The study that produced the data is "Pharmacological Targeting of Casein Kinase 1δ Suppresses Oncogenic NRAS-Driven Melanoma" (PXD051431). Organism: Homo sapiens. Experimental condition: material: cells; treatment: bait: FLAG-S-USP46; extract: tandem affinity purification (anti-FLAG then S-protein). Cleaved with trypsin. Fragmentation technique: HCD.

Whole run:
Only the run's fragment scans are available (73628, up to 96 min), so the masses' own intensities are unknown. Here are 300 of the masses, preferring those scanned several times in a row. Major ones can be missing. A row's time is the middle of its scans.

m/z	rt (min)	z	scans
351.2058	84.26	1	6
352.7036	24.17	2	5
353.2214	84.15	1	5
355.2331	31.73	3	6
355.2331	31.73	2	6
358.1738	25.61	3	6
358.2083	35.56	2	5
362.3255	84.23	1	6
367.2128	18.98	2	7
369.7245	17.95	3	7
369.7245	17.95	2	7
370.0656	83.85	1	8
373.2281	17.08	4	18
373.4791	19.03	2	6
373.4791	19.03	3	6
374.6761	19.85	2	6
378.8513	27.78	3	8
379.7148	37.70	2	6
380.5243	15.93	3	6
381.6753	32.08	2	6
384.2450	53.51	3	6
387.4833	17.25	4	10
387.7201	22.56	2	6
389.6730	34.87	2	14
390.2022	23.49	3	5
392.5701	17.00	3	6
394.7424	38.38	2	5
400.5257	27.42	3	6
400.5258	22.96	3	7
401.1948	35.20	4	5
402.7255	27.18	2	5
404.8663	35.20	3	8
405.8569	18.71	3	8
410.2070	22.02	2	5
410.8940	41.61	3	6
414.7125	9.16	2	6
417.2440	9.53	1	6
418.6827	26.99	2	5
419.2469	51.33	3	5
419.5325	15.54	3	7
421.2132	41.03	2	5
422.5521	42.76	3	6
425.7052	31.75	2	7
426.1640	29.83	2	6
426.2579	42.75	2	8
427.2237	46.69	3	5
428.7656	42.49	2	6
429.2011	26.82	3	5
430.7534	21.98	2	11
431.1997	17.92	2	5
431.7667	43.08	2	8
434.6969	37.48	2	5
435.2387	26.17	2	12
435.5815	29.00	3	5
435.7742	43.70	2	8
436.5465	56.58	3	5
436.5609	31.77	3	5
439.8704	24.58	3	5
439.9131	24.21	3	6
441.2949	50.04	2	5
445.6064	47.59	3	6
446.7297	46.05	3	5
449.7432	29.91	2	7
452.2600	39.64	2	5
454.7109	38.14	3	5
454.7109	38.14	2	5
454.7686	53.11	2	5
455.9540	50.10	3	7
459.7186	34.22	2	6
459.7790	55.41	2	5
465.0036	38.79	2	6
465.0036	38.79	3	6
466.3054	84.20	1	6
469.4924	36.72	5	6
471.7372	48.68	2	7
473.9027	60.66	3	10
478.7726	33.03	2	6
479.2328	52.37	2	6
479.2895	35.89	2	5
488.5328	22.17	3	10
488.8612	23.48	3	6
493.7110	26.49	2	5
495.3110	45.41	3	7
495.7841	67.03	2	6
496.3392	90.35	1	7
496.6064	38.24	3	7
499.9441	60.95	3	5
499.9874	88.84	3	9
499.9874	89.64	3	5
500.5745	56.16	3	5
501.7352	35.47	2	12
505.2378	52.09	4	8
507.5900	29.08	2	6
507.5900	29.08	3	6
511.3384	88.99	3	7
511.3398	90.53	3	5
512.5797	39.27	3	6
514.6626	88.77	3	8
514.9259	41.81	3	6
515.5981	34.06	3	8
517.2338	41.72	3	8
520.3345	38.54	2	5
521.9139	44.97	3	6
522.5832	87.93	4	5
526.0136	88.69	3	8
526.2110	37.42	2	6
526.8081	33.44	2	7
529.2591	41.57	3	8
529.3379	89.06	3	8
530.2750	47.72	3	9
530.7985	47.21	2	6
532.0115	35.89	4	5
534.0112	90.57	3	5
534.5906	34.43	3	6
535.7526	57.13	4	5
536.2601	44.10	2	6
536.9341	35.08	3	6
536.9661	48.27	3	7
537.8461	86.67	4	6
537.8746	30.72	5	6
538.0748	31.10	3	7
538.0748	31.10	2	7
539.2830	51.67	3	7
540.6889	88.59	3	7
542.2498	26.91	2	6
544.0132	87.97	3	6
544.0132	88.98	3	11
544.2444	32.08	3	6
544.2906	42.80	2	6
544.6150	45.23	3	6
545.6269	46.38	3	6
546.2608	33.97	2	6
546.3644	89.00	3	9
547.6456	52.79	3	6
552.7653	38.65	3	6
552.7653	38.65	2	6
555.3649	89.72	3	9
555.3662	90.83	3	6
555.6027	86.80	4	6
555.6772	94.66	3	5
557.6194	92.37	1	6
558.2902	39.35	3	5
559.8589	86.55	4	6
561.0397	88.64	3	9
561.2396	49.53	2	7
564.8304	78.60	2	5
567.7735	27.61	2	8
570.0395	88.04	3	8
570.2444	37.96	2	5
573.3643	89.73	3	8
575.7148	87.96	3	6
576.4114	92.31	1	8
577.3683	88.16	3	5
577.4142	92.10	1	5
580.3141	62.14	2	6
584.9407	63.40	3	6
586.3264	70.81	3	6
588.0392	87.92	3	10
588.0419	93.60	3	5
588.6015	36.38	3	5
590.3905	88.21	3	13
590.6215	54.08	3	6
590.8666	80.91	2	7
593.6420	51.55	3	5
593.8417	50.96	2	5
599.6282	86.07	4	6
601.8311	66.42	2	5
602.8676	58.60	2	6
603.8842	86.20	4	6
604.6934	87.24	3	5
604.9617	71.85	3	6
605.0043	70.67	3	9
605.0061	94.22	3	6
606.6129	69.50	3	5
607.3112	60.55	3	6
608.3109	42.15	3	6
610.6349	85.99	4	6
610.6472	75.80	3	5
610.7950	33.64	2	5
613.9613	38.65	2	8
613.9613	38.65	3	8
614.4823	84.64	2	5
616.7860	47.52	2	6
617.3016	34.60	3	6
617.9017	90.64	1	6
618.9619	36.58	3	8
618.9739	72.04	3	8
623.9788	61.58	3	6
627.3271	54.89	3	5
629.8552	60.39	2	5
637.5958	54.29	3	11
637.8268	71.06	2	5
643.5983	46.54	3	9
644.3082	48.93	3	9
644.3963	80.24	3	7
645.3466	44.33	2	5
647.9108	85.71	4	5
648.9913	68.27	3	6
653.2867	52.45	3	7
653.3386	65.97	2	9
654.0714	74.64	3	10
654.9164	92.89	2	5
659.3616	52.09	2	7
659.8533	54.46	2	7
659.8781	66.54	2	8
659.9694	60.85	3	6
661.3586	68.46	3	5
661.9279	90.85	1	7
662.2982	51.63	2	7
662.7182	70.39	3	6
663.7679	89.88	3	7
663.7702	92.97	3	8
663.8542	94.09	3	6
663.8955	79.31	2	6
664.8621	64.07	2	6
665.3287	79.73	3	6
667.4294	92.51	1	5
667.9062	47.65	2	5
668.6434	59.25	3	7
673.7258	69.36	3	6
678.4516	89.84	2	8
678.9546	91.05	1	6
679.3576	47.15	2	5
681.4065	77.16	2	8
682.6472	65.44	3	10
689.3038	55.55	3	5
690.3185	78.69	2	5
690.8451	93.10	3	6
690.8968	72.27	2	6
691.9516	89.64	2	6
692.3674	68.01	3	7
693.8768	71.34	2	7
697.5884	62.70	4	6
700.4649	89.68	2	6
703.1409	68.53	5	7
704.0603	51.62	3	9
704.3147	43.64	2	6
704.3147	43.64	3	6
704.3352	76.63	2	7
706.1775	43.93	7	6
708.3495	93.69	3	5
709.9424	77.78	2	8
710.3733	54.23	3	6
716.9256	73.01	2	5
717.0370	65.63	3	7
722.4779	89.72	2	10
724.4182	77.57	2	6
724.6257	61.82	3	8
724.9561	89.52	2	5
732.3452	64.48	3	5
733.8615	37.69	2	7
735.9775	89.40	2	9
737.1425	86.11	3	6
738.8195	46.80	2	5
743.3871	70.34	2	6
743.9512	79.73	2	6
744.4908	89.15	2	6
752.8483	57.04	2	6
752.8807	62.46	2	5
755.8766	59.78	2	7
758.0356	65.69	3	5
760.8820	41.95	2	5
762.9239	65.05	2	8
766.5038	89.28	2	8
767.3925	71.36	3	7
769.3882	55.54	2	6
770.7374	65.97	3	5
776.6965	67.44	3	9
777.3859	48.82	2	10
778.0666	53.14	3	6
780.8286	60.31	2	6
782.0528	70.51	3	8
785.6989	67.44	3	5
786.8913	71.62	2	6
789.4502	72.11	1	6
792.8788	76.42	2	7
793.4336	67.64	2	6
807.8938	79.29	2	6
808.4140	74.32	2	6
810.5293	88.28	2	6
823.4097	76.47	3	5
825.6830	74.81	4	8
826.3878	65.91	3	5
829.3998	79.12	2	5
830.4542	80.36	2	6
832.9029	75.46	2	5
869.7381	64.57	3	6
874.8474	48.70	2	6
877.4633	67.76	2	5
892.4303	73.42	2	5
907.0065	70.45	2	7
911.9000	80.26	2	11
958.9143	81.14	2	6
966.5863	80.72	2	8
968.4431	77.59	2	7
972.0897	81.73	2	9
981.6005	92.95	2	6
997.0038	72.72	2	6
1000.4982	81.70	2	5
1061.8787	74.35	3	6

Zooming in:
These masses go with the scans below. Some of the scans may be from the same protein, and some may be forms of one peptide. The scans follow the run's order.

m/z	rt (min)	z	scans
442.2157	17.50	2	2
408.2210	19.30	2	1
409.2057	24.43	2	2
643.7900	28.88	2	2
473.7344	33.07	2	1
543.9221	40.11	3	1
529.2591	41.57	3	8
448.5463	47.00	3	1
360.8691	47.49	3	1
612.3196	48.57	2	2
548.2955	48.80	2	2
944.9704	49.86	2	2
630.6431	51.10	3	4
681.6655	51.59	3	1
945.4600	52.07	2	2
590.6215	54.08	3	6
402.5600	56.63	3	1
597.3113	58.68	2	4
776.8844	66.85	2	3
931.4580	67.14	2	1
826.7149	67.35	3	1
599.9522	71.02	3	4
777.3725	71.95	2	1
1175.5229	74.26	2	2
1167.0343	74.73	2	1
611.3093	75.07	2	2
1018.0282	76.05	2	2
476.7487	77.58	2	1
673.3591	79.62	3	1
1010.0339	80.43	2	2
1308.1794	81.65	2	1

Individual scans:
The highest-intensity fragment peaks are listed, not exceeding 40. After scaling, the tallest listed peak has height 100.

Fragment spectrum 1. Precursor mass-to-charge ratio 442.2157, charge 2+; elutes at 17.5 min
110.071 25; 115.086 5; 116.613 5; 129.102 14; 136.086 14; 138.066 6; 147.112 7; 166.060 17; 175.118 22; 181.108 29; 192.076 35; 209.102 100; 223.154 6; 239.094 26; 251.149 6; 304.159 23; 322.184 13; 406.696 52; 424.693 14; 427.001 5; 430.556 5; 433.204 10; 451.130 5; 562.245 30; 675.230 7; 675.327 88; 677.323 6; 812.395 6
Peaks accounted for: y1 +R at 175.118, y2 +E at 304.159, y3 +E at 433.204, y4 +E at 562.245, y5 +L at 675.327, y6 +H at 812.395, y6++ at 406.696, b2 +AH at 209.102, b3 +L at 322.184, a2 at 181.108, int(HL-CO) at 223.154, int(HL) at 251.149, immonium H at 110.071
Suggested sequence: AHLEEER - 99%
Source protein: Myosin-9 (MYH9, P35579) (or a close relative)

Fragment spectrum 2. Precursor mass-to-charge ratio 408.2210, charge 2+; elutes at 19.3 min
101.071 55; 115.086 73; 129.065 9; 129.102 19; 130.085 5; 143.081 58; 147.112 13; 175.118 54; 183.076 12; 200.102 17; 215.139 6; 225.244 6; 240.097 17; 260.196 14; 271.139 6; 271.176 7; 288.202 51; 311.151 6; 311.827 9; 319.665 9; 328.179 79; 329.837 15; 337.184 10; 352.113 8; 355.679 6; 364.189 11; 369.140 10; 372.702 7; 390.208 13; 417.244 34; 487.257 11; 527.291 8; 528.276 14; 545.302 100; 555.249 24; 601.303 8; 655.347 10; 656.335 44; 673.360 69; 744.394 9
Peaks accounted for: y1 +R at 175.118, y2 +L at 288.202, y3 +E at 417.244, y4 +Q at 545.302, y5 +Q at 673.360, y5++ at 337.184, y6 +A at 744.394, y6++ at 372.702, b2 +AA at 143.081, b3 +Q at 271.139, y2-NH3 at 271.176, y4-H2O at 527.291, y4-NH3 at 528.276, y5-H2O at 655.347, y5-NH3 at 656.335, y5-H2O++ at 328.179, y6-NH3++ at 364.189, a2 at 115.086, int(AQ) at 200.102, immonium Q at 101.071
Suggested sequence: AAQQELR - 99%
Source protein: Myosin-9 (MYH9, P35579) (or a close relative)

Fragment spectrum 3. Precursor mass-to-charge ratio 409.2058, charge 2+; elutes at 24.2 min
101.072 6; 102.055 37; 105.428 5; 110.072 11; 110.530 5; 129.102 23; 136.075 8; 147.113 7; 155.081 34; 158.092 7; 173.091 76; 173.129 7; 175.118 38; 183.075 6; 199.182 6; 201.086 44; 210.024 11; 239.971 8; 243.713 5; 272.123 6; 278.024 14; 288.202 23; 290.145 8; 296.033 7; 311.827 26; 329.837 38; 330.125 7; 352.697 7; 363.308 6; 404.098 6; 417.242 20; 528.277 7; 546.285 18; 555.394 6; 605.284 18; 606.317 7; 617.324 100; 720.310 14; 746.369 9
Peaks accounted for: y1 +R at 175.118, y2 +L at 288.202, y3 +E at 417.242, y4 +E at 546.285, y5 +A at 617.324, y6 +E at 746.369, b2 +AE at 201.086, b3 +A at 272.123, y1-NH3 at 158.092, y4-H2O at 528.277, b2-H2O at 183.075, a2 at 173.091, immonium E at 102.055
Suggested sequence: AEAEELR - 99%
Source protein: Myosin-9 (MYH9, P35579)

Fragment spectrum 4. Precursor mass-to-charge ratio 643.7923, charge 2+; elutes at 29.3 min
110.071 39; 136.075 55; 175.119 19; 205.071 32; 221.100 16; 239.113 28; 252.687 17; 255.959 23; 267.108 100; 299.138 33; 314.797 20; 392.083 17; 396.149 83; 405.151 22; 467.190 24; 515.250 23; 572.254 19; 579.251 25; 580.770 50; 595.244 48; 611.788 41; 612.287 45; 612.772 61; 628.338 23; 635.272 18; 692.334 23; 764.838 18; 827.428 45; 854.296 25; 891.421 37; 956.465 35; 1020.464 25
Peaks accounted for: y1 +R at 175.119, y4 +QEM(ox) at 579.251, y5 +I at 692.334, y7 +AQ at 891.421, y8 +E at 1020.464, b2 +(fo)-TH at 267.108, b3 +E at 396.149, b4 +A at 467.190, b5 +Q at 595.244, y5-CH4SO at 628.338, y7-CH4SO at 827.428, a2 at 239.113, p-CH4SO++ at 611.788, p-NH3++ at 635.272, immonium H at 110.071, p-CH4SO++ M+1 at 612.287
Suggested sequence: (fo)-THEAQIQEM(ox)R - 85%; alternatively none of these - 15%
Source protein: Myosin-9 (MYH9, P35579)

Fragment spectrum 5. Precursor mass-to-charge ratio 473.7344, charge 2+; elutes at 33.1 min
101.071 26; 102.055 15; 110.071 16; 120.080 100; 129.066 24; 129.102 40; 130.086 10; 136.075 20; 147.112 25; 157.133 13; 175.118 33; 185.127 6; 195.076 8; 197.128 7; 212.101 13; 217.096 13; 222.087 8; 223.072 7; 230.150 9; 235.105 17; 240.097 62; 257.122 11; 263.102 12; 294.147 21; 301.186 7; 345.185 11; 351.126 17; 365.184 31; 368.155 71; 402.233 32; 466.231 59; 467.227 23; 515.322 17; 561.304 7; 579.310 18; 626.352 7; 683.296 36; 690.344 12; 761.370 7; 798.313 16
Peaks accounted for: y1 +K at 147.112, y2 +M(ox) at 294.147, y3 +A at 365.184, y4 +T at 466.231, y5 +L at 579.310, b2 +(pyro)-QQ at 240.097, b3 +Q at 368.155, y1-H2O at 129.102, y1-NH3 at 130.086, y2-CH4SO at 230.150, y3-CH4SO at 301.186, y4-CH4SO at 402.233, y5-H2O at 561.304, y6-NH3 at 690.344, y6-H2O++ at 345.185, b2-H2O at 222.087, b2-NH3 at 223.072, b3-NH3 at 351.126, a2 at 212.101, int(QQ) at 257.122, immonium Q at 101.071
Suggested sequence: (pyro)-QQQLTAM(ox)K - 99%
Source protein: Myosin-9 (MYH9, P35579) (or a close relative)

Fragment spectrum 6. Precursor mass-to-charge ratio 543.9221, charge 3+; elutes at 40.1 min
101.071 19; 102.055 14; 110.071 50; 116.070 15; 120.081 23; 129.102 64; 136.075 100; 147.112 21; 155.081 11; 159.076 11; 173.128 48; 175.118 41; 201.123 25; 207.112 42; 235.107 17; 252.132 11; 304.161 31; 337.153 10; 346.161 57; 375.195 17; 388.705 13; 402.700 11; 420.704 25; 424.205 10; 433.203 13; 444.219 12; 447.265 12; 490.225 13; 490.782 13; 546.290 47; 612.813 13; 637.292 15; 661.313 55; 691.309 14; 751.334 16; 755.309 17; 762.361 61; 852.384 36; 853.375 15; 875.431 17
Peaks accounted for: y1 +R at 175.118, y2 +E at 304.161, y3 +E at 433.203, y4 +L at 546.290, y5 +D at 661.313, y6 +T at 762.361, b2++ +(fo)-NK at 136.075, b6 at 755.309, immonium E at 102.055, immonium H at 110.071
Suggested sequence: (fo)-NKHEAM(ox)ITDLEER - 40%; alternatively NK(fo)HEAM(ox)ITDLEER - 30%; alternatively none of these - 30%
Source protein: Myosin-9 (MYH9, P35579), if the peptide is right

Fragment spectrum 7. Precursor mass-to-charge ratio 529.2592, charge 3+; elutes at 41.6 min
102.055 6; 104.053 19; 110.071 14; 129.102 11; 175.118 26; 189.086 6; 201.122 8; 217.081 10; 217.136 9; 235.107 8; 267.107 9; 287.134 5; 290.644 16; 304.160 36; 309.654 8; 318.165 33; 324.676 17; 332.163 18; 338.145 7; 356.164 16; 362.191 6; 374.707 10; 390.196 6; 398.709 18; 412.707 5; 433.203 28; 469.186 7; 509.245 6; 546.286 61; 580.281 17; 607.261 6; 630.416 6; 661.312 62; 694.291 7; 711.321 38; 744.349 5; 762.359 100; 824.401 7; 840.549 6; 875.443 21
Peaks accounted for: y1 +R at 175.118, y2 +E at 304.160, y3 +E at 433.203, y4 +L at 546.286, y5 +D at 661.312, y6 +T at 762.359, y7 +I at 875.443, b4 at 509.245, b5 +A at 580.281, b5++ at 290.644, b6 +M at 711.321, b6++ at 356.164, b7 +I at 824.401, b7++ at 412.707, y2-NH3 at 287.134, y6-H2O at 744.349, b3-H2O at 362.191, b6-NH3 at 694.291, int(TD-CO) at 189.086, int(TD) at 217.081, int(HE) at 267.107, int(HEA) at 338.145, int(HEAM) at 469.186, immonium E at 102.055, immonium M at 104.053, immonium H at 110.071
Suggested sequence: NKHEAMITDLEER - 99%
Source protein: Myosin-9 (MYH9, P35579)

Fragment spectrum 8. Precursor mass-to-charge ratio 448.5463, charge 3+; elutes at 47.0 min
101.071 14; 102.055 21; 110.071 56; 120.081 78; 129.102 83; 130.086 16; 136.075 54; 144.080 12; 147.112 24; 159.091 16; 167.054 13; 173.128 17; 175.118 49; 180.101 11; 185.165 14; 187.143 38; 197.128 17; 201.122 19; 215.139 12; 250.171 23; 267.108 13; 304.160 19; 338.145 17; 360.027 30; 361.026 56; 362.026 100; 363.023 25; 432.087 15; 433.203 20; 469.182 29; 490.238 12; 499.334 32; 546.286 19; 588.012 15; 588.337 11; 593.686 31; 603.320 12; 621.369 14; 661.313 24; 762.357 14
Against scan 7, this peptide measures about 242.14 Da lighter. The peaks in common include scan 7's y1, y2, y3, y4, y5 and y6. Shifted by that mass: scan 7's b4 to 267.108 (b2 here), b5 to 338.145 (b3 here), b6 to 469.182 (b4 here).
Peaks accounted for: y1 +R at 175.118, y2 +E at 304.160, y3 +E at 433.203, y4 +L at 546.286, y5 +D at 661.313, y6 +T at 762.357, b2 +HE at 267.108, b3 +A at 338.145, b4 +M at 469.182, immonium E at 102.055, immonium H at 110.071
Suggested sequence: HEAMITDLEER - 99%
Source protein: Myosin-9 (MYH9, P35579)

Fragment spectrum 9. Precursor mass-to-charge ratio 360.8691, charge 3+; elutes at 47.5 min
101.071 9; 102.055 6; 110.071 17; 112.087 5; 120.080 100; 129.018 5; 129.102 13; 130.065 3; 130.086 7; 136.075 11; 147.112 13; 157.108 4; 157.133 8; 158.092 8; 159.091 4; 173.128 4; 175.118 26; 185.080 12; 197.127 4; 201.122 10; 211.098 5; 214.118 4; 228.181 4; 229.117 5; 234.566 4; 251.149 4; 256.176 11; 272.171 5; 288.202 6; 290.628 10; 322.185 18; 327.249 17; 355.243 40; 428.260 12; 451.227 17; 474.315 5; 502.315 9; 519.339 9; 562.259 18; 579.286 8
Peaks accounted for: y1 +R at 175.118, y2 +F at 322.185, y3 +E at 451.227, y4 +Q at 579.286, b2 +RV at 256.176, b3 +V at 355.243, b4 +F at 502.315, y1-H2O at 157.108, y1-NH3 at 158.092, y4-NH3 at 562.259, b2-NH3++ at 120.080, a2 at 228.181, a3 at 327.249, a4 at 474.315, immonium Q at 101.071, immonium E at 102.055, immonium R-NH3 at 112.087
Suggested sequence: RVVFQEFR - 99%
Source protein: Myosin-9 (MYH9, P35579)

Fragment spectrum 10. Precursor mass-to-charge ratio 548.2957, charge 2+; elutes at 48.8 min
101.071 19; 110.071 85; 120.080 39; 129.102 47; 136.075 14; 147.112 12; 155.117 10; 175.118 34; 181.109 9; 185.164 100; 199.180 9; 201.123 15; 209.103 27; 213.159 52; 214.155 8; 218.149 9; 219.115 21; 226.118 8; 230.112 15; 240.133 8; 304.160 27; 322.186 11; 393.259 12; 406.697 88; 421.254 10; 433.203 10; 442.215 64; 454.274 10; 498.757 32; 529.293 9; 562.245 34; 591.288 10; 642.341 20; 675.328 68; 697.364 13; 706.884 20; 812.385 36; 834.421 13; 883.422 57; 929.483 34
Compared with scan 1, this peptide measures about 212.16 Da heavier. The peaks in common include scan 1's y1, y2, y3, y4, y5, y6 and y6++. Moved by the same mass: that scan's b2 to 421.254 (b4 here).
Peaks accounted for: y1 +R at 175.118, y2 +E at 304.160, y3 +E at 433.203, y4 +E at 562.245, y5 +L at 675.328, y6 +H at 812.385, y6++ at 406.697, y7 +A at 883.422, y7++ at 442.215, y8++ +L at 498.757, b2 +VL at 213.159, b4 +AH at 421.254, a2 at 185.164, a4 at 393.259, int(AH-CO) at 181.109, int(AH) at 209.103, int(LAH) at 322.186, immonium H at 110.071
Suggested sequence: VLAHLEEER - 99%
Source protein: Myosin-9 (MYH9, P35579) (or a close relative)

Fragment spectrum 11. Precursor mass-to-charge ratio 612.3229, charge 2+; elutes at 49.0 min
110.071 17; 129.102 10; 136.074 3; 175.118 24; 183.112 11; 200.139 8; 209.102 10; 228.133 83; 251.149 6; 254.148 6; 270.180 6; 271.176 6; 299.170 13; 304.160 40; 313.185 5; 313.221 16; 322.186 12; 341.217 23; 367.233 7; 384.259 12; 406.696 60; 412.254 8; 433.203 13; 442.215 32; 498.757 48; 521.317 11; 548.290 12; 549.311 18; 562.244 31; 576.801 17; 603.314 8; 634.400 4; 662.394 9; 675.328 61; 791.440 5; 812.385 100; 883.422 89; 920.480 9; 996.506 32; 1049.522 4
Against scan 10, this peptide measures about 128.05 Da heavier. Recurring here: that scan's y3, y4, y5, y6, y6++, y7, y7++ and y8++. Moved by the same mass: scan 10's b2 to 341.217 (b4 here), b4 to 549.311 (b6 here).
Peaks accounted for: y1 +R at 175.118, y2 +E at 304.160, y3 +E at 433.203, y4 +E at 562.244, y5 +L at 675.328, y6 +H at 812.385, y6++ at 406.696, y7 +A at 883.422, y7++ at 442.215, y8 +L at 996.506, y8++ at 498.757, y9++ +V at 548.290, y10++ +G at 576.801, b3 +AGV at 228.133, b4 +L at 341.217, b5 +A at 412.254, b6 +H at 549.311, b7 +L at 662.394, b8 +E at 791.440, b9 +E at 920.480, b10 +E at 1049.522, a3 at 200.139, a4 at 313.221, a5 at 384.259, a6 at 521.317, a7 at 634.400, p-H2O++ at 603.314, int(AH) at 209.102, int(HL) at 251.149, int(GVL) at 270.180, int(LAH) at 322.186, immonium H at 110.071
Suggested sequence: AGVLAHLEEER - 99%
Source protein: Myosin-9 (MYH9, P35579) (or a close relative)

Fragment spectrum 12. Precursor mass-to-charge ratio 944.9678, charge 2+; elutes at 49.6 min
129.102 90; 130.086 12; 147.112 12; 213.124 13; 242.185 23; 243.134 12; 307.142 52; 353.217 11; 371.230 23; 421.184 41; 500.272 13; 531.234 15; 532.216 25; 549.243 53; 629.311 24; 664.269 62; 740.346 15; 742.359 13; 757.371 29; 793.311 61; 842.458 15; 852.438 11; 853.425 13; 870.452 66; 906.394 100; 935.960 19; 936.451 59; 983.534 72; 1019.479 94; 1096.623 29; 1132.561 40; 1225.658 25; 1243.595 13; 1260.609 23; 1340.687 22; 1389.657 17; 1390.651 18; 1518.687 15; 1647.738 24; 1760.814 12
Peaks accounted for: y1 +K at 147.112, y2 +C(cam) at 307.142, y3 +N at 421.184, y4 +Q at 549.243, y5 +D at 664.269, y6 +E at 793.311, y7 +L at 906.394, y8 +I at 1019.479, y9 +I at 1132.561, y10 +Q at 1260.609, y11 +E at 1389.657, y13 +EE at 1647.738, y14 +L at 1760.814, b2 +KL at 242.185, b3 +E at 371.230, b4 +E at 500.272, b5 +E at 629.311, b6 +Q at 757.371, b7 +I at 870.452, b8 +I at 983.534, b9 +L at 1096.623, b10 +E at 1225.658, b11 +D at 1340.687, y1-H2O at 129.102, y1-NH3 at 130.086, y4-H2O at 531.234, y4-NH3 at 532.216, y10-NH3 at 1243.595, b3-H2O at 353.217, b6-NH3 at 740.346, b7-H2O at 852.438, b7-NH3 at 853.425, a7 at 842.458, p-H2O++ at 935.960, p-NH3++ at 936.451, int(LE) at 243.134, y11 M+1 at 1390.651
Suggested sequence: KLEEEQIILEDQNC(cam)K - 99%
Source protein: Myosin-9 (MYH9, P35579)

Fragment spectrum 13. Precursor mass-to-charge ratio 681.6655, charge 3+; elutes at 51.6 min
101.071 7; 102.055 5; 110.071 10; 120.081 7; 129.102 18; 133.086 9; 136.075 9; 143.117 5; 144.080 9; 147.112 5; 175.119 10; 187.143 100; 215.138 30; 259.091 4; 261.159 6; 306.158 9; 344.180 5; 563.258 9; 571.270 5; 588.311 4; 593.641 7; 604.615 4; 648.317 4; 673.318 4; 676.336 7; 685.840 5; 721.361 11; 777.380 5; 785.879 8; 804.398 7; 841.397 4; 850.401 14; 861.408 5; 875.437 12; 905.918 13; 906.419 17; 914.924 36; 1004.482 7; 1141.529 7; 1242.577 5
Peaks accounted for: y1 +R at 175.119, y2 +M at 306.158, y4 +QE at 563.258, y5 +I at 676.336, y6 +Q at 804.398, y7 +A at 875.437, y8 +E at 1004.482, y9 +H at 1141.529, y9++ at 571.270, y10 +T at 1242.577, y11++ +K at 685.840, y12++ +A at 721.361, y13++ +E at 785.879, y14++ +E at 850.401, y15++ +E at 914.924, b2 +TL at 215.138, b3 +E at 344.180, y14-H2O++ at 841.397, y15-H2O++ at 905.918, y15-NH3++ at 906.419, a2 at 187.143, int(EE) at 259.091, immonium Q at 101.071, immonium E at 102.055, immonium H at 110.071
Suggested sequence: TLEEEAKTHEAQIQEMR - 99%
Source protein: Myosin-9 (MYH9, P35579)

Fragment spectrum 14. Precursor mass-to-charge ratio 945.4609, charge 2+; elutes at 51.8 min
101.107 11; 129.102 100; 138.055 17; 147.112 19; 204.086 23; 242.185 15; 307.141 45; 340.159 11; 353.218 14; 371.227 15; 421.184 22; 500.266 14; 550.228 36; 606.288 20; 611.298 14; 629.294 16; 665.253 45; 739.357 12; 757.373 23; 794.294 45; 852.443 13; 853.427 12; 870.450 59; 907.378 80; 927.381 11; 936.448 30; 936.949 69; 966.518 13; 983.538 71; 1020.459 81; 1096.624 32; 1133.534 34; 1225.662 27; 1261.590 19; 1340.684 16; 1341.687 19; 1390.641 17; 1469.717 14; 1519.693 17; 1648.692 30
Against scan 12, the neutral mass is about 0.99 Da heavier. Recurring here: scan 12's b7, b8, b9, b10, b11, y1, y2 and y3. Moved by the same mass: that scan's y4 to 550.228, y5 to 665.253, y6 to 794.294, y7 to 907.378, y8 to 1020.459.
Peaks accounted for: y1 +K at 147.112, y2 +C(cam) at 307.141, y3 +N at 421.184, y4 +Q(deam) at 550.228, y5 +D at 665.253, y6 +E at 794.294, y7 +L at 907.378, y8 +I at 1020.459, y9 +I at 1133.534, y10 +Q at 1261.590, y11 +E at 1390.641, y12 +E at 1519.693, b2 +KL at 242.185, b3 +E at 371.227, b4 +E at 500.266, b6 +EQ at 757.373, b7 +I at 870.450, b8 +I at 983.538, b9 +L at 1096.624, b10 +E at 1225.662, b11 +D at 1340.684, b12 +Q(deam) at 1469.717, y1-H2O at 129.102, b3-H2O at 353.218, b5-H2O at 611.298, b6-H2O at 739.357, b7-H2O at 852.443, b7-NH3 at 853.427, b8-NH3 at 966.518, a1 at 101.107, p-H2O++ at 936.448, p-NH3++ at 936.949, b11 M+1 at 1341.687
Suggested sequence: KLEEEQIILEDQ(deam)NC(cam)K - 98%
Source protein: Myosin-9 (MYH9, P35579)

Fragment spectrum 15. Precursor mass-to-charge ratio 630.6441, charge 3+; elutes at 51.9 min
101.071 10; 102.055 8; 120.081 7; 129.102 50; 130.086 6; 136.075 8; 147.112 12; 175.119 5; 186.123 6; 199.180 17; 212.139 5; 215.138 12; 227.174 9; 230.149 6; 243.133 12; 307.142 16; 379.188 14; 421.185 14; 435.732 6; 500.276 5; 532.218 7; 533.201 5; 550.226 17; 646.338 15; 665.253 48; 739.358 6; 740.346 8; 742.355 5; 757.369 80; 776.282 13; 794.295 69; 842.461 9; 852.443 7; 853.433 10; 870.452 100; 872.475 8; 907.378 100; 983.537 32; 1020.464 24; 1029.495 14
The same neutral mass as scan 14, in a different charge state and at about the same time. The peaks in common include that scan's y1, y2, y3, y4, y5, y6, y7 and y8.
Peaks accounted for: y1 +K at 147.112, y2 +C(cam) at 307.142, y3 +N at 421.185, y4 +Q(deam) at 550.226, y5 +D at 665.253, y6 +E at 794.295, y7 +L at 907.378, y8 +I at 1020.464, b6 at 757.369, b6++ at 379.188, b7 +I at 870.452, b7++ at 435.732, b8 +I at 983.537, y1-H2O at 129.102, y1-NH3 at 130.086, y4-H2O at 532.218, y4-NH3 at 533.201, y6-H2O at 776.282, b6-H2O at 739.358, b6-NH3 at 740.346, b7-H2O at 852.443, b7-NH3 at 853.433, a7 at 842.461, int(II-CO) at 199.180, int(LE-CO) at 215.138, int(II) at 227.174, int(LE) at 243.133, immonium Q at 101.071, immonium E at 102.055
Suggested sequence: KLEEEQIILEDQ(deam)NC(cam)K - 95%; alternatively KLEEEQIILEDQN(deam)C(cam)K - 5%
Source protein: Myosin-9 (MYH9, P35579)

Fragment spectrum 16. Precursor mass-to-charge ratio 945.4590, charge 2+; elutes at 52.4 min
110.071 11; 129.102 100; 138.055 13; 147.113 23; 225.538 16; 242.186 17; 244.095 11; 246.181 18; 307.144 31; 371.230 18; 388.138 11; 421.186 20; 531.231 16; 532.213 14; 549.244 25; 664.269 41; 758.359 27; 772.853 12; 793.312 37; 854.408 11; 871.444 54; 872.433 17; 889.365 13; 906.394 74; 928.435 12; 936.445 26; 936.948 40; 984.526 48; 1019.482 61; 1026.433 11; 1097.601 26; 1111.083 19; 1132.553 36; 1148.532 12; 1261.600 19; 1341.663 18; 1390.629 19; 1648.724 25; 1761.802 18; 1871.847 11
Same precursor as scan 14. A modification may sit on another residue here, which would move the fragments between the two sites. Recurring here: that scan's b2, b3, y1, y2, y3, y10 and y11.
Peaks accounted for: y1 +K at 147.113, y2 +C(cam) at 307.144, y3 +N at 421.186, y4 +Q at 549.244, y5 +D at 664.269, y6 +E at 793.312, y7 +L at 906.394, y8 +I at 1019.482, y9 +I at 1132.553, y10 +Q(deam) at 1261.600, y11 +E at 1390.629, y13 +EE at 1648.724, y14 +L at 1761.802, b2 +KL at 242.186, b3 +E at 371.230, b6 +EEQ(deam) at 758.359, b7 +I at 871.444, b8 +I at 984.526, b9 +L at 1097.601, b11 +ED at 1341.663, y1-H2O at 129.102, y4-H2O at 531.231, y4-NH3 at 532.213, y7-NH3 at 889.365, b7-NH3 at 854.408, p-H2O++ at 936.445, p-NH3++ at 936.948
Suggested sequence: KLEEEQ(deam)IILEDQNC(cam)K - 99%
Source protein: Myosin-9 (MYH9, P35579)

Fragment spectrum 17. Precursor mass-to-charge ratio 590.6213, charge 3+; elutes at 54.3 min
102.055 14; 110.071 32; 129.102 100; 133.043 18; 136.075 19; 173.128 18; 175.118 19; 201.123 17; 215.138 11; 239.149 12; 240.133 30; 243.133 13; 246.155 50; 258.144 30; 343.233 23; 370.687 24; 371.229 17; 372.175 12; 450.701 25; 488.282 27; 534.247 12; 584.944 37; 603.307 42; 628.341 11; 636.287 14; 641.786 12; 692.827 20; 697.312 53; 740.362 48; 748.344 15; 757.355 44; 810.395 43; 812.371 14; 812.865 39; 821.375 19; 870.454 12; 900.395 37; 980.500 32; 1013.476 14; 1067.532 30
Peaks accounted for: y1 +R at 175.118, y2 +A at 246.155, y4 +LE at 488.282, y5 +D at 603.307, y6 +H at 740.362, y6++ at 370.687, y7 +C(cam) at 900.395, y7++ at 450.701, y8 +I at 1013.476, y10++ +EE at 636.287, y11++ +L at 692.827, y12++ +E at 757.355, y13++ +Q at 821.375, b7 at 870.454, b10++ +C(cam)HD at 641.786, y12-H2O++ at 748.344, y13-H2O++ at 812.371, y13-NH3++ at 812.865, b2-H2O at 239.149, b2-NH3 at 240.133, p-NH3+++ at 584.944, int(EL-CO) at 215.138, int(EL) at 243.133, int(ELE) at 372.175, immonium E at 102.055, immonium H at 110.071, immonium C(cam) at 133.043
Suggested sequence: KQELEEIC(cam)HDLEAR - 99%
Source protein: Myosin-9 (MYH9, P35579)
Likely co-fragmented peptide: ISGLIYEETR (2+, m/z 590.81): b2 at 201.123, b3 at 258.144, b4 at 371.229, y4 at 534.247, y5 at 697.312, y6 at 810.395, y8 at 980.500, y9 at 1067.532

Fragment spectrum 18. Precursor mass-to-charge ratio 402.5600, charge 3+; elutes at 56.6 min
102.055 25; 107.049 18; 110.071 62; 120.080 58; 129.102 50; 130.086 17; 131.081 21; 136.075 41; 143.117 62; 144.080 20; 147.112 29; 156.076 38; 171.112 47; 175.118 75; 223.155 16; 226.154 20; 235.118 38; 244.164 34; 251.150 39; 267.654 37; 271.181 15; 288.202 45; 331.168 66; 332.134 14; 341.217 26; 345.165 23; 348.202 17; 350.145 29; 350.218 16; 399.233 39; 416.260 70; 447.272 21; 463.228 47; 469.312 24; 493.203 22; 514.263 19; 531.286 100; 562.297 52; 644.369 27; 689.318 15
Peaks accounted for: y1 +R at 175.118, y2 +L at 288.202, y3 +Q at 416.260, y4 +D at 531.286, y5 +L at 644.369, b3 +DPH at 350.145, b4 +L at 463.228, b5 +V at 562.297, y3-NH3 at 399.233, y4-NH3 at 514.263, b3-H2O at 332.134, int(HL-CO) at 223.155, int(PH) at 235.118, int(HL) at 251.150, int(PHL) at 348.202, int(HLV) at 350.218, int(PHLV) at 447.272, immonium H at 110.071
Suggested sequence: DPHLVLDQLR - 99%
Source protein: Myosin-9 (MYH9, P35579) (or a close relative)

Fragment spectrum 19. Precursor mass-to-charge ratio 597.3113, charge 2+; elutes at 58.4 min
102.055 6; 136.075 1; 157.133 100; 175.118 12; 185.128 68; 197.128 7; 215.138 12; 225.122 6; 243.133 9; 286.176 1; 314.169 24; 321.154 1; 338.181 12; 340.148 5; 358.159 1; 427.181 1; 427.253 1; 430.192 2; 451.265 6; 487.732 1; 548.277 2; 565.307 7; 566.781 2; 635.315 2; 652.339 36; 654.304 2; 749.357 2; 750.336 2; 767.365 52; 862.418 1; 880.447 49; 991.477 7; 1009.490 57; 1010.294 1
Peaks accounted for: y1 +R at 175.118, y2 +Y at 338.181, y3 +L at 451.265, y4 +N at 565.307, y5 +S at 652.339, y6 +D at 767.365, y7 +L at 880.447, y8 +E at 1009.490, b2 +AL at 185.128, b3 +E at 314.169, b4 +L at 427.253, y2-NH3 at 321.154, y4-NH3 at 548.277, y5-NH3 at 635.315, y6-H2O at 749.357, y6-NH3 at 750.336, y8-H2O at 991.477, a2 at 157.133, a3 at 286.176, int(LE-CO) at 215.138, int(LE-H2O) at 225.122, int(LE) at 243.133, int(ELD-H2O) at 340.148, int(ELD) at 358.159, int(LDSN) at 430.192, immonium E at 102.055, immonium Y at 136.075
Suggested sequence: ALELDSNLYR - 99%
Source protein: Myosin-9 (MYH9, P35579)

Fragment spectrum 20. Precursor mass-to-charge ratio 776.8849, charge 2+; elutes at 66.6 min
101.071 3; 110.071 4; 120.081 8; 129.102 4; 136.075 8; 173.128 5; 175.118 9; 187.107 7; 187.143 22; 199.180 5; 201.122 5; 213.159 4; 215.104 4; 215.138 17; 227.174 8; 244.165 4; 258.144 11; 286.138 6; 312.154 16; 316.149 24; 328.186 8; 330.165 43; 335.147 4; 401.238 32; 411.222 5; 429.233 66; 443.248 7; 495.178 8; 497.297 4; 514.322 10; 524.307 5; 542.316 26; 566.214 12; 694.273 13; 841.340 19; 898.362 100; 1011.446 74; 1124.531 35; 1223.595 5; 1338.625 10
Peaks accounted for: y1 +R at 175.118, y2 +C(cam) at 335.147, y3 +C(cam) at 495.178, y4 +A at 566.214, y5 +Q at 694.273, y6 +F at 841.340, y7 +G at 898.362, y8 +I at 1011.446, y9 +I at 1124.531, y10 +V at 1223.595, y11 +D at 1338.625, b2 +IT at 215.138, b3 +D at 330.165, b4 +V at 429.233, b5 +I at 542.316, b3-H2O at 312.154, b4-H2O at 411.222, b5-H2O at 524.307, a2 at 187.143, a4 at 401.238, a5 at 514.322, int(DV-CO) at 187.107, int(II-CO) at 199.180, int(VI) at 213.159, int(DV) at 215.104, int(II) at 227.174, int(TDV) at 316.149, int(DVI) at 328.186, immonium Q at 101.071, immonium F at 120.081
Suggested sequence: ITDVIIGFQAC(cam)C(cam)R - 99%
Source protein: Myosin-9 (MYH9, P35579)

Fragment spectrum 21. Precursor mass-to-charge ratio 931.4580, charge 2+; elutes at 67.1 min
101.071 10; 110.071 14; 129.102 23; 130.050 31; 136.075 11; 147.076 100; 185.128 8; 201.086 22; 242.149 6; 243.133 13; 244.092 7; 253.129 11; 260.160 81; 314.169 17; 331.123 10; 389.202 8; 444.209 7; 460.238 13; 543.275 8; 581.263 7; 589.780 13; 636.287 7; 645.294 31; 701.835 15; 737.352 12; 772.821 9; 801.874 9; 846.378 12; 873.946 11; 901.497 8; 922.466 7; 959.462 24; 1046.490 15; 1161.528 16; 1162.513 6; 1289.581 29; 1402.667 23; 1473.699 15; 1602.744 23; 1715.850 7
Peaks accounted for: y1 +Q at 147.076, y2 +L at 260.160, y3 +E at 389.202, y4 +A at 460.238, b5 at 543.275, b8 +STD at 846.378, b9 +L at 959.462, b10 +S at 1046.490, b11 +D at 1161.528, b11++ at 581.263, b12 +Q at 1289.581, b12++ at 645.294, b13 +I at 1402.667, b13++ at 701.835, b14 +A at 1473.699, b14++ at 737.352, b15 +E at 1602.744, b15++ at 801.874, y1-NH3 at 130.050, y2-H2O at 242.149, y2-NH3 at 243.133, b12-H2O++ at 636.287, int(IA) at 185.128, int(AE) at 201.086, int(DQ) at 244.092, int(IAE) at 314.169, int(SDQ) at 331.123, int(LSDQ) at 444.209, immonium Q at 101.071
Suggested sequence: KLEGDSTDLSDQIAELQ - 99%
Source protein: Myosin-9 (MYH9, P35579)

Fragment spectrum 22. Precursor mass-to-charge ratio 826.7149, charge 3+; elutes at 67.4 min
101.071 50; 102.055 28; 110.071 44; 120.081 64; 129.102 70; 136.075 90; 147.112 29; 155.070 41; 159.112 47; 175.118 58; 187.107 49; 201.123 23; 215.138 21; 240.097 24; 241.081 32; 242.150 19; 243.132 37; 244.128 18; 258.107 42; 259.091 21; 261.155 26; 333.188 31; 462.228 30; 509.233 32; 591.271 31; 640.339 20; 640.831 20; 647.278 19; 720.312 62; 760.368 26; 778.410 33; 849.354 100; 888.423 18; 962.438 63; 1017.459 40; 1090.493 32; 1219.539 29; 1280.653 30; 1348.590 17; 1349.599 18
Peaks accounted for: y1 +R at 175.118, y3 +SA at 333.188, y4 +E at 462.228, y5 +E at 591.271, y6 +E at 720.312, y7 +E at 849.354, y8 +L at 962.438, y9 +Q at 1090.493, y10 +E at 1219.539, y11 +E at 1348.590, b5 at 647.278, b6 +I at 760.368, b7 +Q at 888.423, b8 +E at 1017.459, b8++ at 509.233, immonium Q at 101.071, immonium E at 102.055, y11 M+1 at 1349.599
Suggested sequence: KM(ox)QQN(deam)IQELEEQLEEEESAR - 35%; alternatively KM(ox)QQ(deam)NIQELEEQLEEEESAR - 30%; alternatively KM(ox)Q(deam)QNIQELEEQLEEEESAR - 30%
Source protein: Myosin-9 (MYH9, P35579)

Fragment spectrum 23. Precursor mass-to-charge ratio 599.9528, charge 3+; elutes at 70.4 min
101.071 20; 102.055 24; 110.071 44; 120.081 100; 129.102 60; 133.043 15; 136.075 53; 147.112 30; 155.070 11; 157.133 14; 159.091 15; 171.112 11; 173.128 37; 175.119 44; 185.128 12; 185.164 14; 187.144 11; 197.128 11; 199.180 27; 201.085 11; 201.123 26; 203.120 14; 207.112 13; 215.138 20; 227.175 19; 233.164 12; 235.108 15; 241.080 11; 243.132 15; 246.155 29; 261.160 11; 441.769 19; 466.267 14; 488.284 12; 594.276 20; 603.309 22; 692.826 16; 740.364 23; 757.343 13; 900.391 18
Peaks accounted for: y1 +R at 175.119, y2 +A at 246.155, y4 +LE at 488.284, y5 +D at 603.309, y6 +H at 740.364, y7 +C(cam) at 900.391, y11++ at 692.826, y12++ +E at 757.343, a1 at 129.102, p-NH3+++ at 594.276, immonium Q at 101.071, immonium E at 102.055, immonium H at 110.071, immonium C(cam) at 133.043
Suggested sequence: K(fo)QELEEIC(cam)HDLEAR - 15%; alternatively (fo)-KQELEEIC(cam)HDLEAR - 10%; alternatively none of these - 75%
Source protein: Myosin-9 (MYH9, P35579), if the peptide is right

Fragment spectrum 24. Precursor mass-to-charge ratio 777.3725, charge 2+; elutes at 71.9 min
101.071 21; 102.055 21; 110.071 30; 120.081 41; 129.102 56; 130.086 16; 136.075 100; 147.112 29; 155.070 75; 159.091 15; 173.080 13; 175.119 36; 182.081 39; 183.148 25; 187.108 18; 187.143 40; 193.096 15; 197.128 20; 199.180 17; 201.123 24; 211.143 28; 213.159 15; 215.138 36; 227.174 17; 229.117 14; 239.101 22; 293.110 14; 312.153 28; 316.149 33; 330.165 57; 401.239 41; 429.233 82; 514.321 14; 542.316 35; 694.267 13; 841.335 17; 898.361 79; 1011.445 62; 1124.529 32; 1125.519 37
Peaks accounted for: y1 +R at 175.119, y5 at 694.267, y6 +F at 841.335, y7 +G at 898.361, y8 +I at 1011.445, y9 +I at 1124.529, b2 +IT at 215.138, b3 +D at 330.165, b4 +V at 429.233, b5 +I at 542.316, b2-H2O at 197.128, b3-H2O at 312.153, a2 at 187.143, a4 at 401.239, a5 at 514.321, int(II-CO) at 199.180, int(VI) at 213.159, int(II) at 227.174, int(TDV) at 316.149, immonium Q at 101.071, immonium F at 120.081
Suggested sequence: ITDVIIGFQAC(cam)C(cam)R picked at isotope +1 - 65%; alternatively none of these - 35%
Source protein: Myosin-9 (MYH9, P35579), if the peptide is right

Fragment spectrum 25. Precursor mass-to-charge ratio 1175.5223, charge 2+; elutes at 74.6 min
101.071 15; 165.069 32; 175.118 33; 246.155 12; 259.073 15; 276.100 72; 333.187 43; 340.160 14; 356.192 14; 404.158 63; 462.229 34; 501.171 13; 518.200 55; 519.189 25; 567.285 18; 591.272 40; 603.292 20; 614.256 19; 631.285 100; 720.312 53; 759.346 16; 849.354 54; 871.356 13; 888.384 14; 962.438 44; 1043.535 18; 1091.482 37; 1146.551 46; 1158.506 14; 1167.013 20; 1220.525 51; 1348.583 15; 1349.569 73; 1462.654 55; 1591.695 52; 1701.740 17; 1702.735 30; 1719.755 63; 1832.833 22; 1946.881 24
Peaks accounted for: y1 +R at 175.118, y2 +A at 246.155, y3 +S at 333.187, y4 +E at 462.229, y5 +E at 591.272, y6 +E at 720.312, y7 +E at 849.354, y8 +L at 962.438, y9 +Q(deam) at 1091.482, y10 +E at 1220.525, y11 +E at 1349.569, y12 +L at 1462.654, y13 +E at 1591.695, y14 +Q at 1719.755, y15 +I at 1832.833, y16 +N at 1946.881, b2 +M(ox)Q at 276.100, b3 +Q at 404.158, b4 +N at 518.200, b5 +I at 631.285, b6 +Q at 759.346, b7 +E at 888.384, y14-H2O at 1701.740, y14-NH3 at 1702.735, b2-NH3 at 259.073, b3-CH4SO at 340.160, b4-NH3 at 501.171, b5-CH4SO at 567.285, b5-NH3 at 614.256, b7-NH3 at 871.356, a5 at 603.292, p-NH3++ at 1167.013, int(QNI) at 356.192, immonium Q at 101.071
Suggested sequence: M(ox)QQNIQELEEQ(deam)LEEEESAR - 99%
Source protein: Myosin-9 (MYH9, P35579)

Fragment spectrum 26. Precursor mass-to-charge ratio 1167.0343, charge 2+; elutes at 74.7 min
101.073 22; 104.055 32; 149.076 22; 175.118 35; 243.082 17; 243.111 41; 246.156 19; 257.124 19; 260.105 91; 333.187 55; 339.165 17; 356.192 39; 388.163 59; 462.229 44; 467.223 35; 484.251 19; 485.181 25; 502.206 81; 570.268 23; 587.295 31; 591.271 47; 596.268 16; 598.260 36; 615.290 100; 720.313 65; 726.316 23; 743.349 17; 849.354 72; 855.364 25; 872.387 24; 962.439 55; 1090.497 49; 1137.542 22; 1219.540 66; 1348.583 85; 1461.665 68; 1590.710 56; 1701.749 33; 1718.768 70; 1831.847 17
Compared with scan 25, the neutral mass is about 16.98 Da lighter. Shared peaks include scan 25's y1, y2, y3, y4, y5, y6, y7 and y8.
Peaks accounted for: y1 +R at 175.118, y2 +A at 246.156, y3 +S at 333.187, y4 +E at 462.229, y5 +E at 591.271, y6 +E at 720.313, y7 +E at 849.354, y8 +L at 962.439, y9 +Q at 1090.497, y10 +E at 1219.540, y11 +E at 1348.583, y12 +L at 1461.665, y13 +E at 1590.710, y14 +Q at 1718.768, y15 +I at 1831.847, b2 +MQ at 260.105, b3 +Q at 388.163, b4 +N at 502.206, b5 +I at 615.290, b6 +Q at 743.349, b7 +E at 872.387, y14-NH3 at 1701.749, b2-NH3 at 243.082, b4-NH3 at 485.181, b5-NH3 at 598.260, b6-NH3 at 726.316, b7-NH3 at 855.364, a5 at 587.295, int(QQ) at 257.124, int(QNI) at 356.192, int(QQNI) at 484.251, immonium M at 104.055
Suggested sequence: MQQNIQELEEQLEEEESAR - 99%
Source protein: Myosin-9 (MYH9, P35579)

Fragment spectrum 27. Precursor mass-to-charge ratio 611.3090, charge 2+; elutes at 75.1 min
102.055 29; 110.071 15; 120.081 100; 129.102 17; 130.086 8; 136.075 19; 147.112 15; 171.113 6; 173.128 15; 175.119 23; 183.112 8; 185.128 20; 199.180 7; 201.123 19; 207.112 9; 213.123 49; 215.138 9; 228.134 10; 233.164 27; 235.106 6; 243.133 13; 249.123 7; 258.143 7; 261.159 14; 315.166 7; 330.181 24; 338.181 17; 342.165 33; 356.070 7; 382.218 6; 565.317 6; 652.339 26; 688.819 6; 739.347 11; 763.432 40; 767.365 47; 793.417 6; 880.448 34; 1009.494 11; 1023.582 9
Relative to scan 19, the neutral mass is about 28.00 Da heavier. Recurring here: scan 19's y1, y2, y5, y6, y7 and y8. Moved by the same mass: that scan's b2 to 213.123, b3 to 342.165.
Peaks accounted for: y1 +R at 175.119, y2 +Y at 338.181, y5 +SNL at 652.339, y6 +D at 767.365, y7 +L at 880.448, y8 +E at 1009.494, b2 +(fo)-AL at 213.123, b3 +E at 342.165, a2 at 185.128, int(SNL) at 315.166, immonium E at 102.055, immonium Y at 136.075
Suggested sequence: (fo)-ALELDSNLYR - 85%; alternatively none of these - 15%
Source protein: Myosin-9 (MYH9, P35579)

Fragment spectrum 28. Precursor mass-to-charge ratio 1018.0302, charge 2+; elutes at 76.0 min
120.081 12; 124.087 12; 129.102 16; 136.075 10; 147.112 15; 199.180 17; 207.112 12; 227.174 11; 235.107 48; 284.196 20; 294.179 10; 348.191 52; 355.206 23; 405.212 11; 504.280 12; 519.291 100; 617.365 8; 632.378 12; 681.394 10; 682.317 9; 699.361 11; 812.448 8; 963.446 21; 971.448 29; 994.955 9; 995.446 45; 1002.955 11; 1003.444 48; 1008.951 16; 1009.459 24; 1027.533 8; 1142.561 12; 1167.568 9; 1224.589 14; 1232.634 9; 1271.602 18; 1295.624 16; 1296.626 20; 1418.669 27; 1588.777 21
Peaks accounted for: y1 +K at 147.112, y2 +F at 294.179, y5 +PGA at 519.291, y6 +L at 632.378, y11 at 1167.568, y12 +G at 1224.589, y13 +A at 1295.624, b2 +II at 227.174, b3 +G at 284.196, y1-H2O at 129.102, y3-NH3 at 348.191, y4-NH3 at 405.212, a2 at 199.180, immonium F at 120.081, y13 M+1 at 1296.626
Suggested sequence: IIGLDQVAGM(ox)SETALPGAFK picked at isotope +1 - 85%; alternatively none of these - 15%
Source protein: Myosin-9 (MYH9, P35579)

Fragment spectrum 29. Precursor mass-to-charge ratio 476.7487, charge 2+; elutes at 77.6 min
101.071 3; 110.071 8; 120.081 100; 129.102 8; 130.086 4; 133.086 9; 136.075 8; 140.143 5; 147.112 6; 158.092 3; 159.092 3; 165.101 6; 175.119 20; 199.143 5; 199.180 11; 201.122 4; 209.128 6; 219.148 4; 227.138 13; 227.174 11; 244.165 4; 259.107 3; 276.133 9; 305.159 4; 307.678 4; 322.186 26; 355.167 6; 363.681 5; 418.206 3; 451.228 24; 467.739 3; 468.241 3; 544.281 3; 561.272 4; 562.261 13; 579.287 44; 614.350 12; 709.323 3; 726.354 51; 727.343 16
Relative to scan 9, the neutral mass is about 128.10 Da lighter. Recurring here: that scan's y1, y2, y3 and y4. Moved by the same mass: scan 9's b3 to 227.138 (b2 here).
Peaks accounted for: y1 +R at 175.119, y2 +F at 322.186, y3 +E at 451.228, y4 +Q at 579.287, y5 +F at 726.354, y5++ at 363.681, b2 +(fo)-VV at 227.138, y1-NH3 at 158.092, y2-NH3 at 305.159, y4-H2O at 561.272, y4-NH3 at 562.261, y5-NH3 at 709.323, y5-NH3++ at 355.167, b2-H2O at 209.128, a2 at 199.143, p-H2O++ at 467.739, int(FQ) at 276.133, immonium Q at 101.071, immonium F at 120.081, p-H2O++ M+1 at 468.241
Suggested sequence: (fo)-VVFQEFR - 85%; alternatively none of these - 15%
Source protein: Myosin-9 (MYH9, P35579)

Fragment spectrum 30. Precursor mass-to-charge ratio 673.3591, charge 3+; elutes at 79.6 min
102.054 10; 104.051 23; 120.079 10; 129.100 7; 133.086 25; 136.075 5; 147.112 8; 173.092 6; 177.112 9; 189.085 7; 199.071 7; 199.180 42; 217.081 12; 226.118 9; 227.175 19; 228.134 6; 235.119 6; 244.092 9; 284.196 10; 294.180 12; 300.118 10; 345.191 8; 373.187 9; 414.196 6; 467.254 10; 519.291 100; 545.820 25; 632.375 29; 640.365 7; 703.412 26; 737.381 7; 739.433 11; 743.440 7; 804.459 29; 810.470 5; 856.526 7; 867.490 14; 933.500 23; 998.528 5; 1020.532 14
Peaks accounted for: y1 +K at 147.112, y2 +F at 294.180, y5 +PGA at 519.291, y6 +L at 632.375, y7 +A at 703.412, y8 +T at 804.459, y9 +E at 933.500, y9++ at 467.254, y10 +S at 1020.532, b2 +II at 227.175, b3 +G at 284.196, b6 +LDQ at 640.365, b7 +V at 739.433, b8 +A at 810.470, b9 +G at 867.490, b10 +M at 998.528, y1-H2O at 129.100, a2 at 199.180, int(TA) at 173.092, int(SE-CO) at 189.085, int(SE-H2O) at 199.071, int(SE) at 217.081, int(PGA) at 226.118, int(QV) at 228.134, int(DQ) at 244.092, int(PGAF) at 373.187, int(GLDQ) at 414.196, immonium E at 102.054, immonium M at 104.051, immonium F at 120.079
Suggested sequence: IIGLDQVAGMSETALPGAFK - 99%
Source protein: Myosin-9 (MYH9, P35579)

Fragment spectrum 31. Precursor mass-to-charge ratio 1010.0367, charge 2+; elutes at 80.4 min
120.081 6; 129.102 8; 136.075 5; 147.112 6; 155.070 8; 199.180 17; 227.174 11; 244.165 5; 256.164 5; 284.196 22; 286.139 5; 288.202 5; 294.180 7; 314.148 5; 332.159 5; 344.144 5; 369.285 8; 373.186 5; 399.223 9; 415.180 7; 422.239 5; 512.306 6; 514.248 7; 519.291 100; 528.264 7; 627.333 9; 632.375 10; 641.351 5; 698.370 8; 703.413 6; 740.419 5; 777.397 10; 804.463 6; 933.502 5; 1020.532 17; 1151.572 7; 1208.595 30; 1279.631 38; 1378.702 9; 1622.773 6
Compared with scan 30, this peptide measures about 1.00 Da heavier. Recurring here: scan 30's y1, y2, y5, y6, y7, y8, y9 and y10. Shifted by that mass: scan 30's b7 to 740.419.
Peaks accounted for: y1 +K at 147.112, y2 +F at 294.180, y4 +GA at 422.239, y5 +P at 519.291, y6 +L at 632.375, y7 +A at 703.413, y8 +T at 804.463, y9 +E at 933.502, y10 +S at 1020.532, y11 +M at 1151.572, y12 +G at 1208.595, y13 +A at 1279.631, y14 +V at 1378.702, y16 +DQ(deam) at 1622.773, b2 +II at 227.174, b3 +G at 284.196, b5 +LD at 512.306, b6 +Q(deam) at 641.351, b7 +V at 740.419, y1-H2O at 129.102, a2 at 199.180, int(GLD) at 286.139, int(DQ(deam)V) at 344.144, int(PGAF) at 373.186, int(IGLD) at 399.223, int(GLDQ(deam)) at 415.180, immonium F at 120.081
Suggested sequence: IIGLDQ(deam)VAGMSETALPGAFK - 80%; alternatively IIGLDQVAGMSETALPGAFK picked at isotope +1 - 10%
Source protein: Myosin-9 (MYH9, P35579)

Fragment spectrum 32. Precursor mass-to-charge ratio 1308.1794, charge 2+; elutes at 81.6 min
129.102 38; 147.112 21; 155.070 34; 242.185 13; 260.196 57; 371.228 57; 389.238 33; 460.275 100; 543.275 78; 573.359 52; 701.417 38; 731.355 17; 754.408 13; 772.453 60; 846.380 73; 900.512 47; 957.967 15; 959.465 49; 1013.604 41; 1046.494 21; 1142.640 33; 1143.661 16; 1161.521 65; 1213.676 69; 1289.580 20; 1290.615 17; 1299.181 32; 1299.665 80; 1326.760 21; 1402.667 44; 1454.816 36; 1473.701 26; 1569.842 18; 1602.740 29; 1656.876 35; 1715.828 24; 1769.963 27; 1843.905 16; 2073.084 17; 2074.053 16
Compared with scan 21, the neutral mass is about 753.44 Da heavier. Shared peaks include that scan's b8, b9, b10, b11, b12, b13, b14 and b15. Moved by the same mass, divided by the ion's charge: scan 21's b11++ to 957.967 (b18++ here), y1 to 900.512 (y8 here), y2 to 1013.604 (y9 here), y3 to 1142.640 (y10 here), y4 to 1213.676 (y11 here).
Peaks accounted for: y1 +K at 147.112, y2 +L at 260.196, y3 +E at 389.238, y4 +A at 460.275, y5 +I at 573.359, y6 +Q at 701.417, y7 +A at 772.453, y8 +Q at 900.512, y9 +L at 1013.604, y10 +E at 1142.640, y11 +A at 1213.676, y12 +I at 1326.760, y13 +Q at 1454.816, y14 +D at 1569.842, y15 +S at 1656.876, y16 +L at 1769.963, b2 +KL at 242.185, b3 +E at 371.228, b5 +GD at 543.275, b7 +ST at 731.355, b8 +D at 846.380, b9 +L at 959.465, b10 +S at 1046.494, b11 +D at 1161.521, b12 +Q at 1289.580, b13 +I at 1402.667, b14 +A at 1473.701, b15 +E at 1602.740, b16 +L at 1715.828, b18++ +QA at 957.967, y1-H2O at 129.102, p-NH3++ at 1299.665
Suggested sequence: KLEGDSTDLSDQIAELQAQIAELK - 99%
Source protein: Myosin-9 (MYH9, P35579)

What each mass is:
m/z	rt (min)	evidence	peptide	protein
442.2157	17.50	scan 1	AHLEEER	MYH9 (or a close relative)
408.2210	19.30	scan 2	AAQQELR	MYH9 (or a close relative)
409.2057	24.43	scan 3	AEAEELR	MYH9
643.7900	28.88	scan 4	(fo)-THEAQIQEM(ox)R	MYH9
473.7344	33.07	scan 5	(pyro)-QQQLTAM(ox)K	MYH9 (or a close relative)
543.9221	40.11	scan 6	(fo)-NKHEAM(ox)ITDLEER (only a guess)	MYH9, if the peptide is right
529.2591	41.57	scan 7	NKHEAMITDLEER	MYH9
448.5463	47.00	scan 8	HEAMITDLEER	MYH9
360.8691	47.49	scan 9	RVVFQEFR	MYH9
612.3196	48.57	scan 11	AGVLAHLEEER	MYH9 (or a close relative)
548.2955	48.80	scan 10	VLAHLEEER	MYH9 (or a close relative)
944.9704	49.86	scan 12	KLEEEQIILEDQNC(cam)K	MYH9
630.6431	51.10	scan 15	KLEEEQIILEDQ(deam)NC(cam)K (site uncertain)	MYH9
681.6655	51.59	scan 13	TLEEEAKTHEAQIQEMR	MYH9
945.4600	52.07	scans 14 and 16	KLEEEQ(deam)IILEDQNC(cam)K	MYH9
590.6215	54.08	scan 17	KQELEEIC(cam)HDLEAR	MYH9
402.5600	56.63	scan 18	DPHLVLDQLR	MYH9 (or a close relative)
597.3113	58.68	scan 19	ALELDSNLYR	MYH9
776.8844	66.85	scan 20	ITDVIIGFQAC(cam)C(cam)R	MYH9
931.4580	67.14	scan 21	KLEGDSTDLSDQIAELQ	MYH9
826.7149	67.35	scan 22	KM(ox)QQN(deam)IQELEEQLEEEESAR (site uncertain)	MYH9
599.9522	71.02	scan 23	K(fo)QELEEIC(cam)HDLEAR (only a guess)	MYH9, if the peptide is right
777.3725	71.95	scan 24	ITDVIIGFQAC(cam)C(cam)R picked at isotope +1 (uncertain)	MYH9, if the peptide is right
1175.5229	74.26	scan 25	M(ox)QQNIQELEEQ(deam)LEEEESAR	MYH9
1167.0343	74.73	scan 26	MQQNIQELEEQLEEEESAR	MYH9
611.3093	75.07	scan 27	(fo)-ALELDSNLYR	MYH9
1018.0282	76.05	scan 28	IIGLDQVAGM(ox)SETALPGAFK picked at isotope +1	MYH9
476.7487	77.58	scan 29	(fo)-VVFQEFR	MYH9
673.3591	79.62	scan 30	IIGLDQVAGMSETALPGAFK	MYH9
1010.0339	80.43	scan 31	IIGLDQ(deam)VAGMSETALPGAFK (uncertain)	MYH9
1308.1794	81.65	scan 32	KLEGDSTDLSDQIAELQAQIAELK	MYH9

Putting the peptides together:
- Scans 1, 2, 3, 4, 5, 7, 8, 9, 10, 11, 12, 13, 14, 15, 16, 17, 18, 19, 20, 21, 22, 25, 26, 27, 28, 29, 30, 31 and 32: 22 peptides of Myosin-9 (MYH9, P35579). These scans cover residues 618-637, 684-693, 711-718, 746-755, 765-775, 779-791, 803-810, 897-903, 910-923, 940-959, 975-989, 1023-1035, 1052-1075, 1156-1162 and 1175-1191 of its 1960 residues. 6 of the peptides could also come from a close relative. Scans 6, 23 and 24 may belong here too.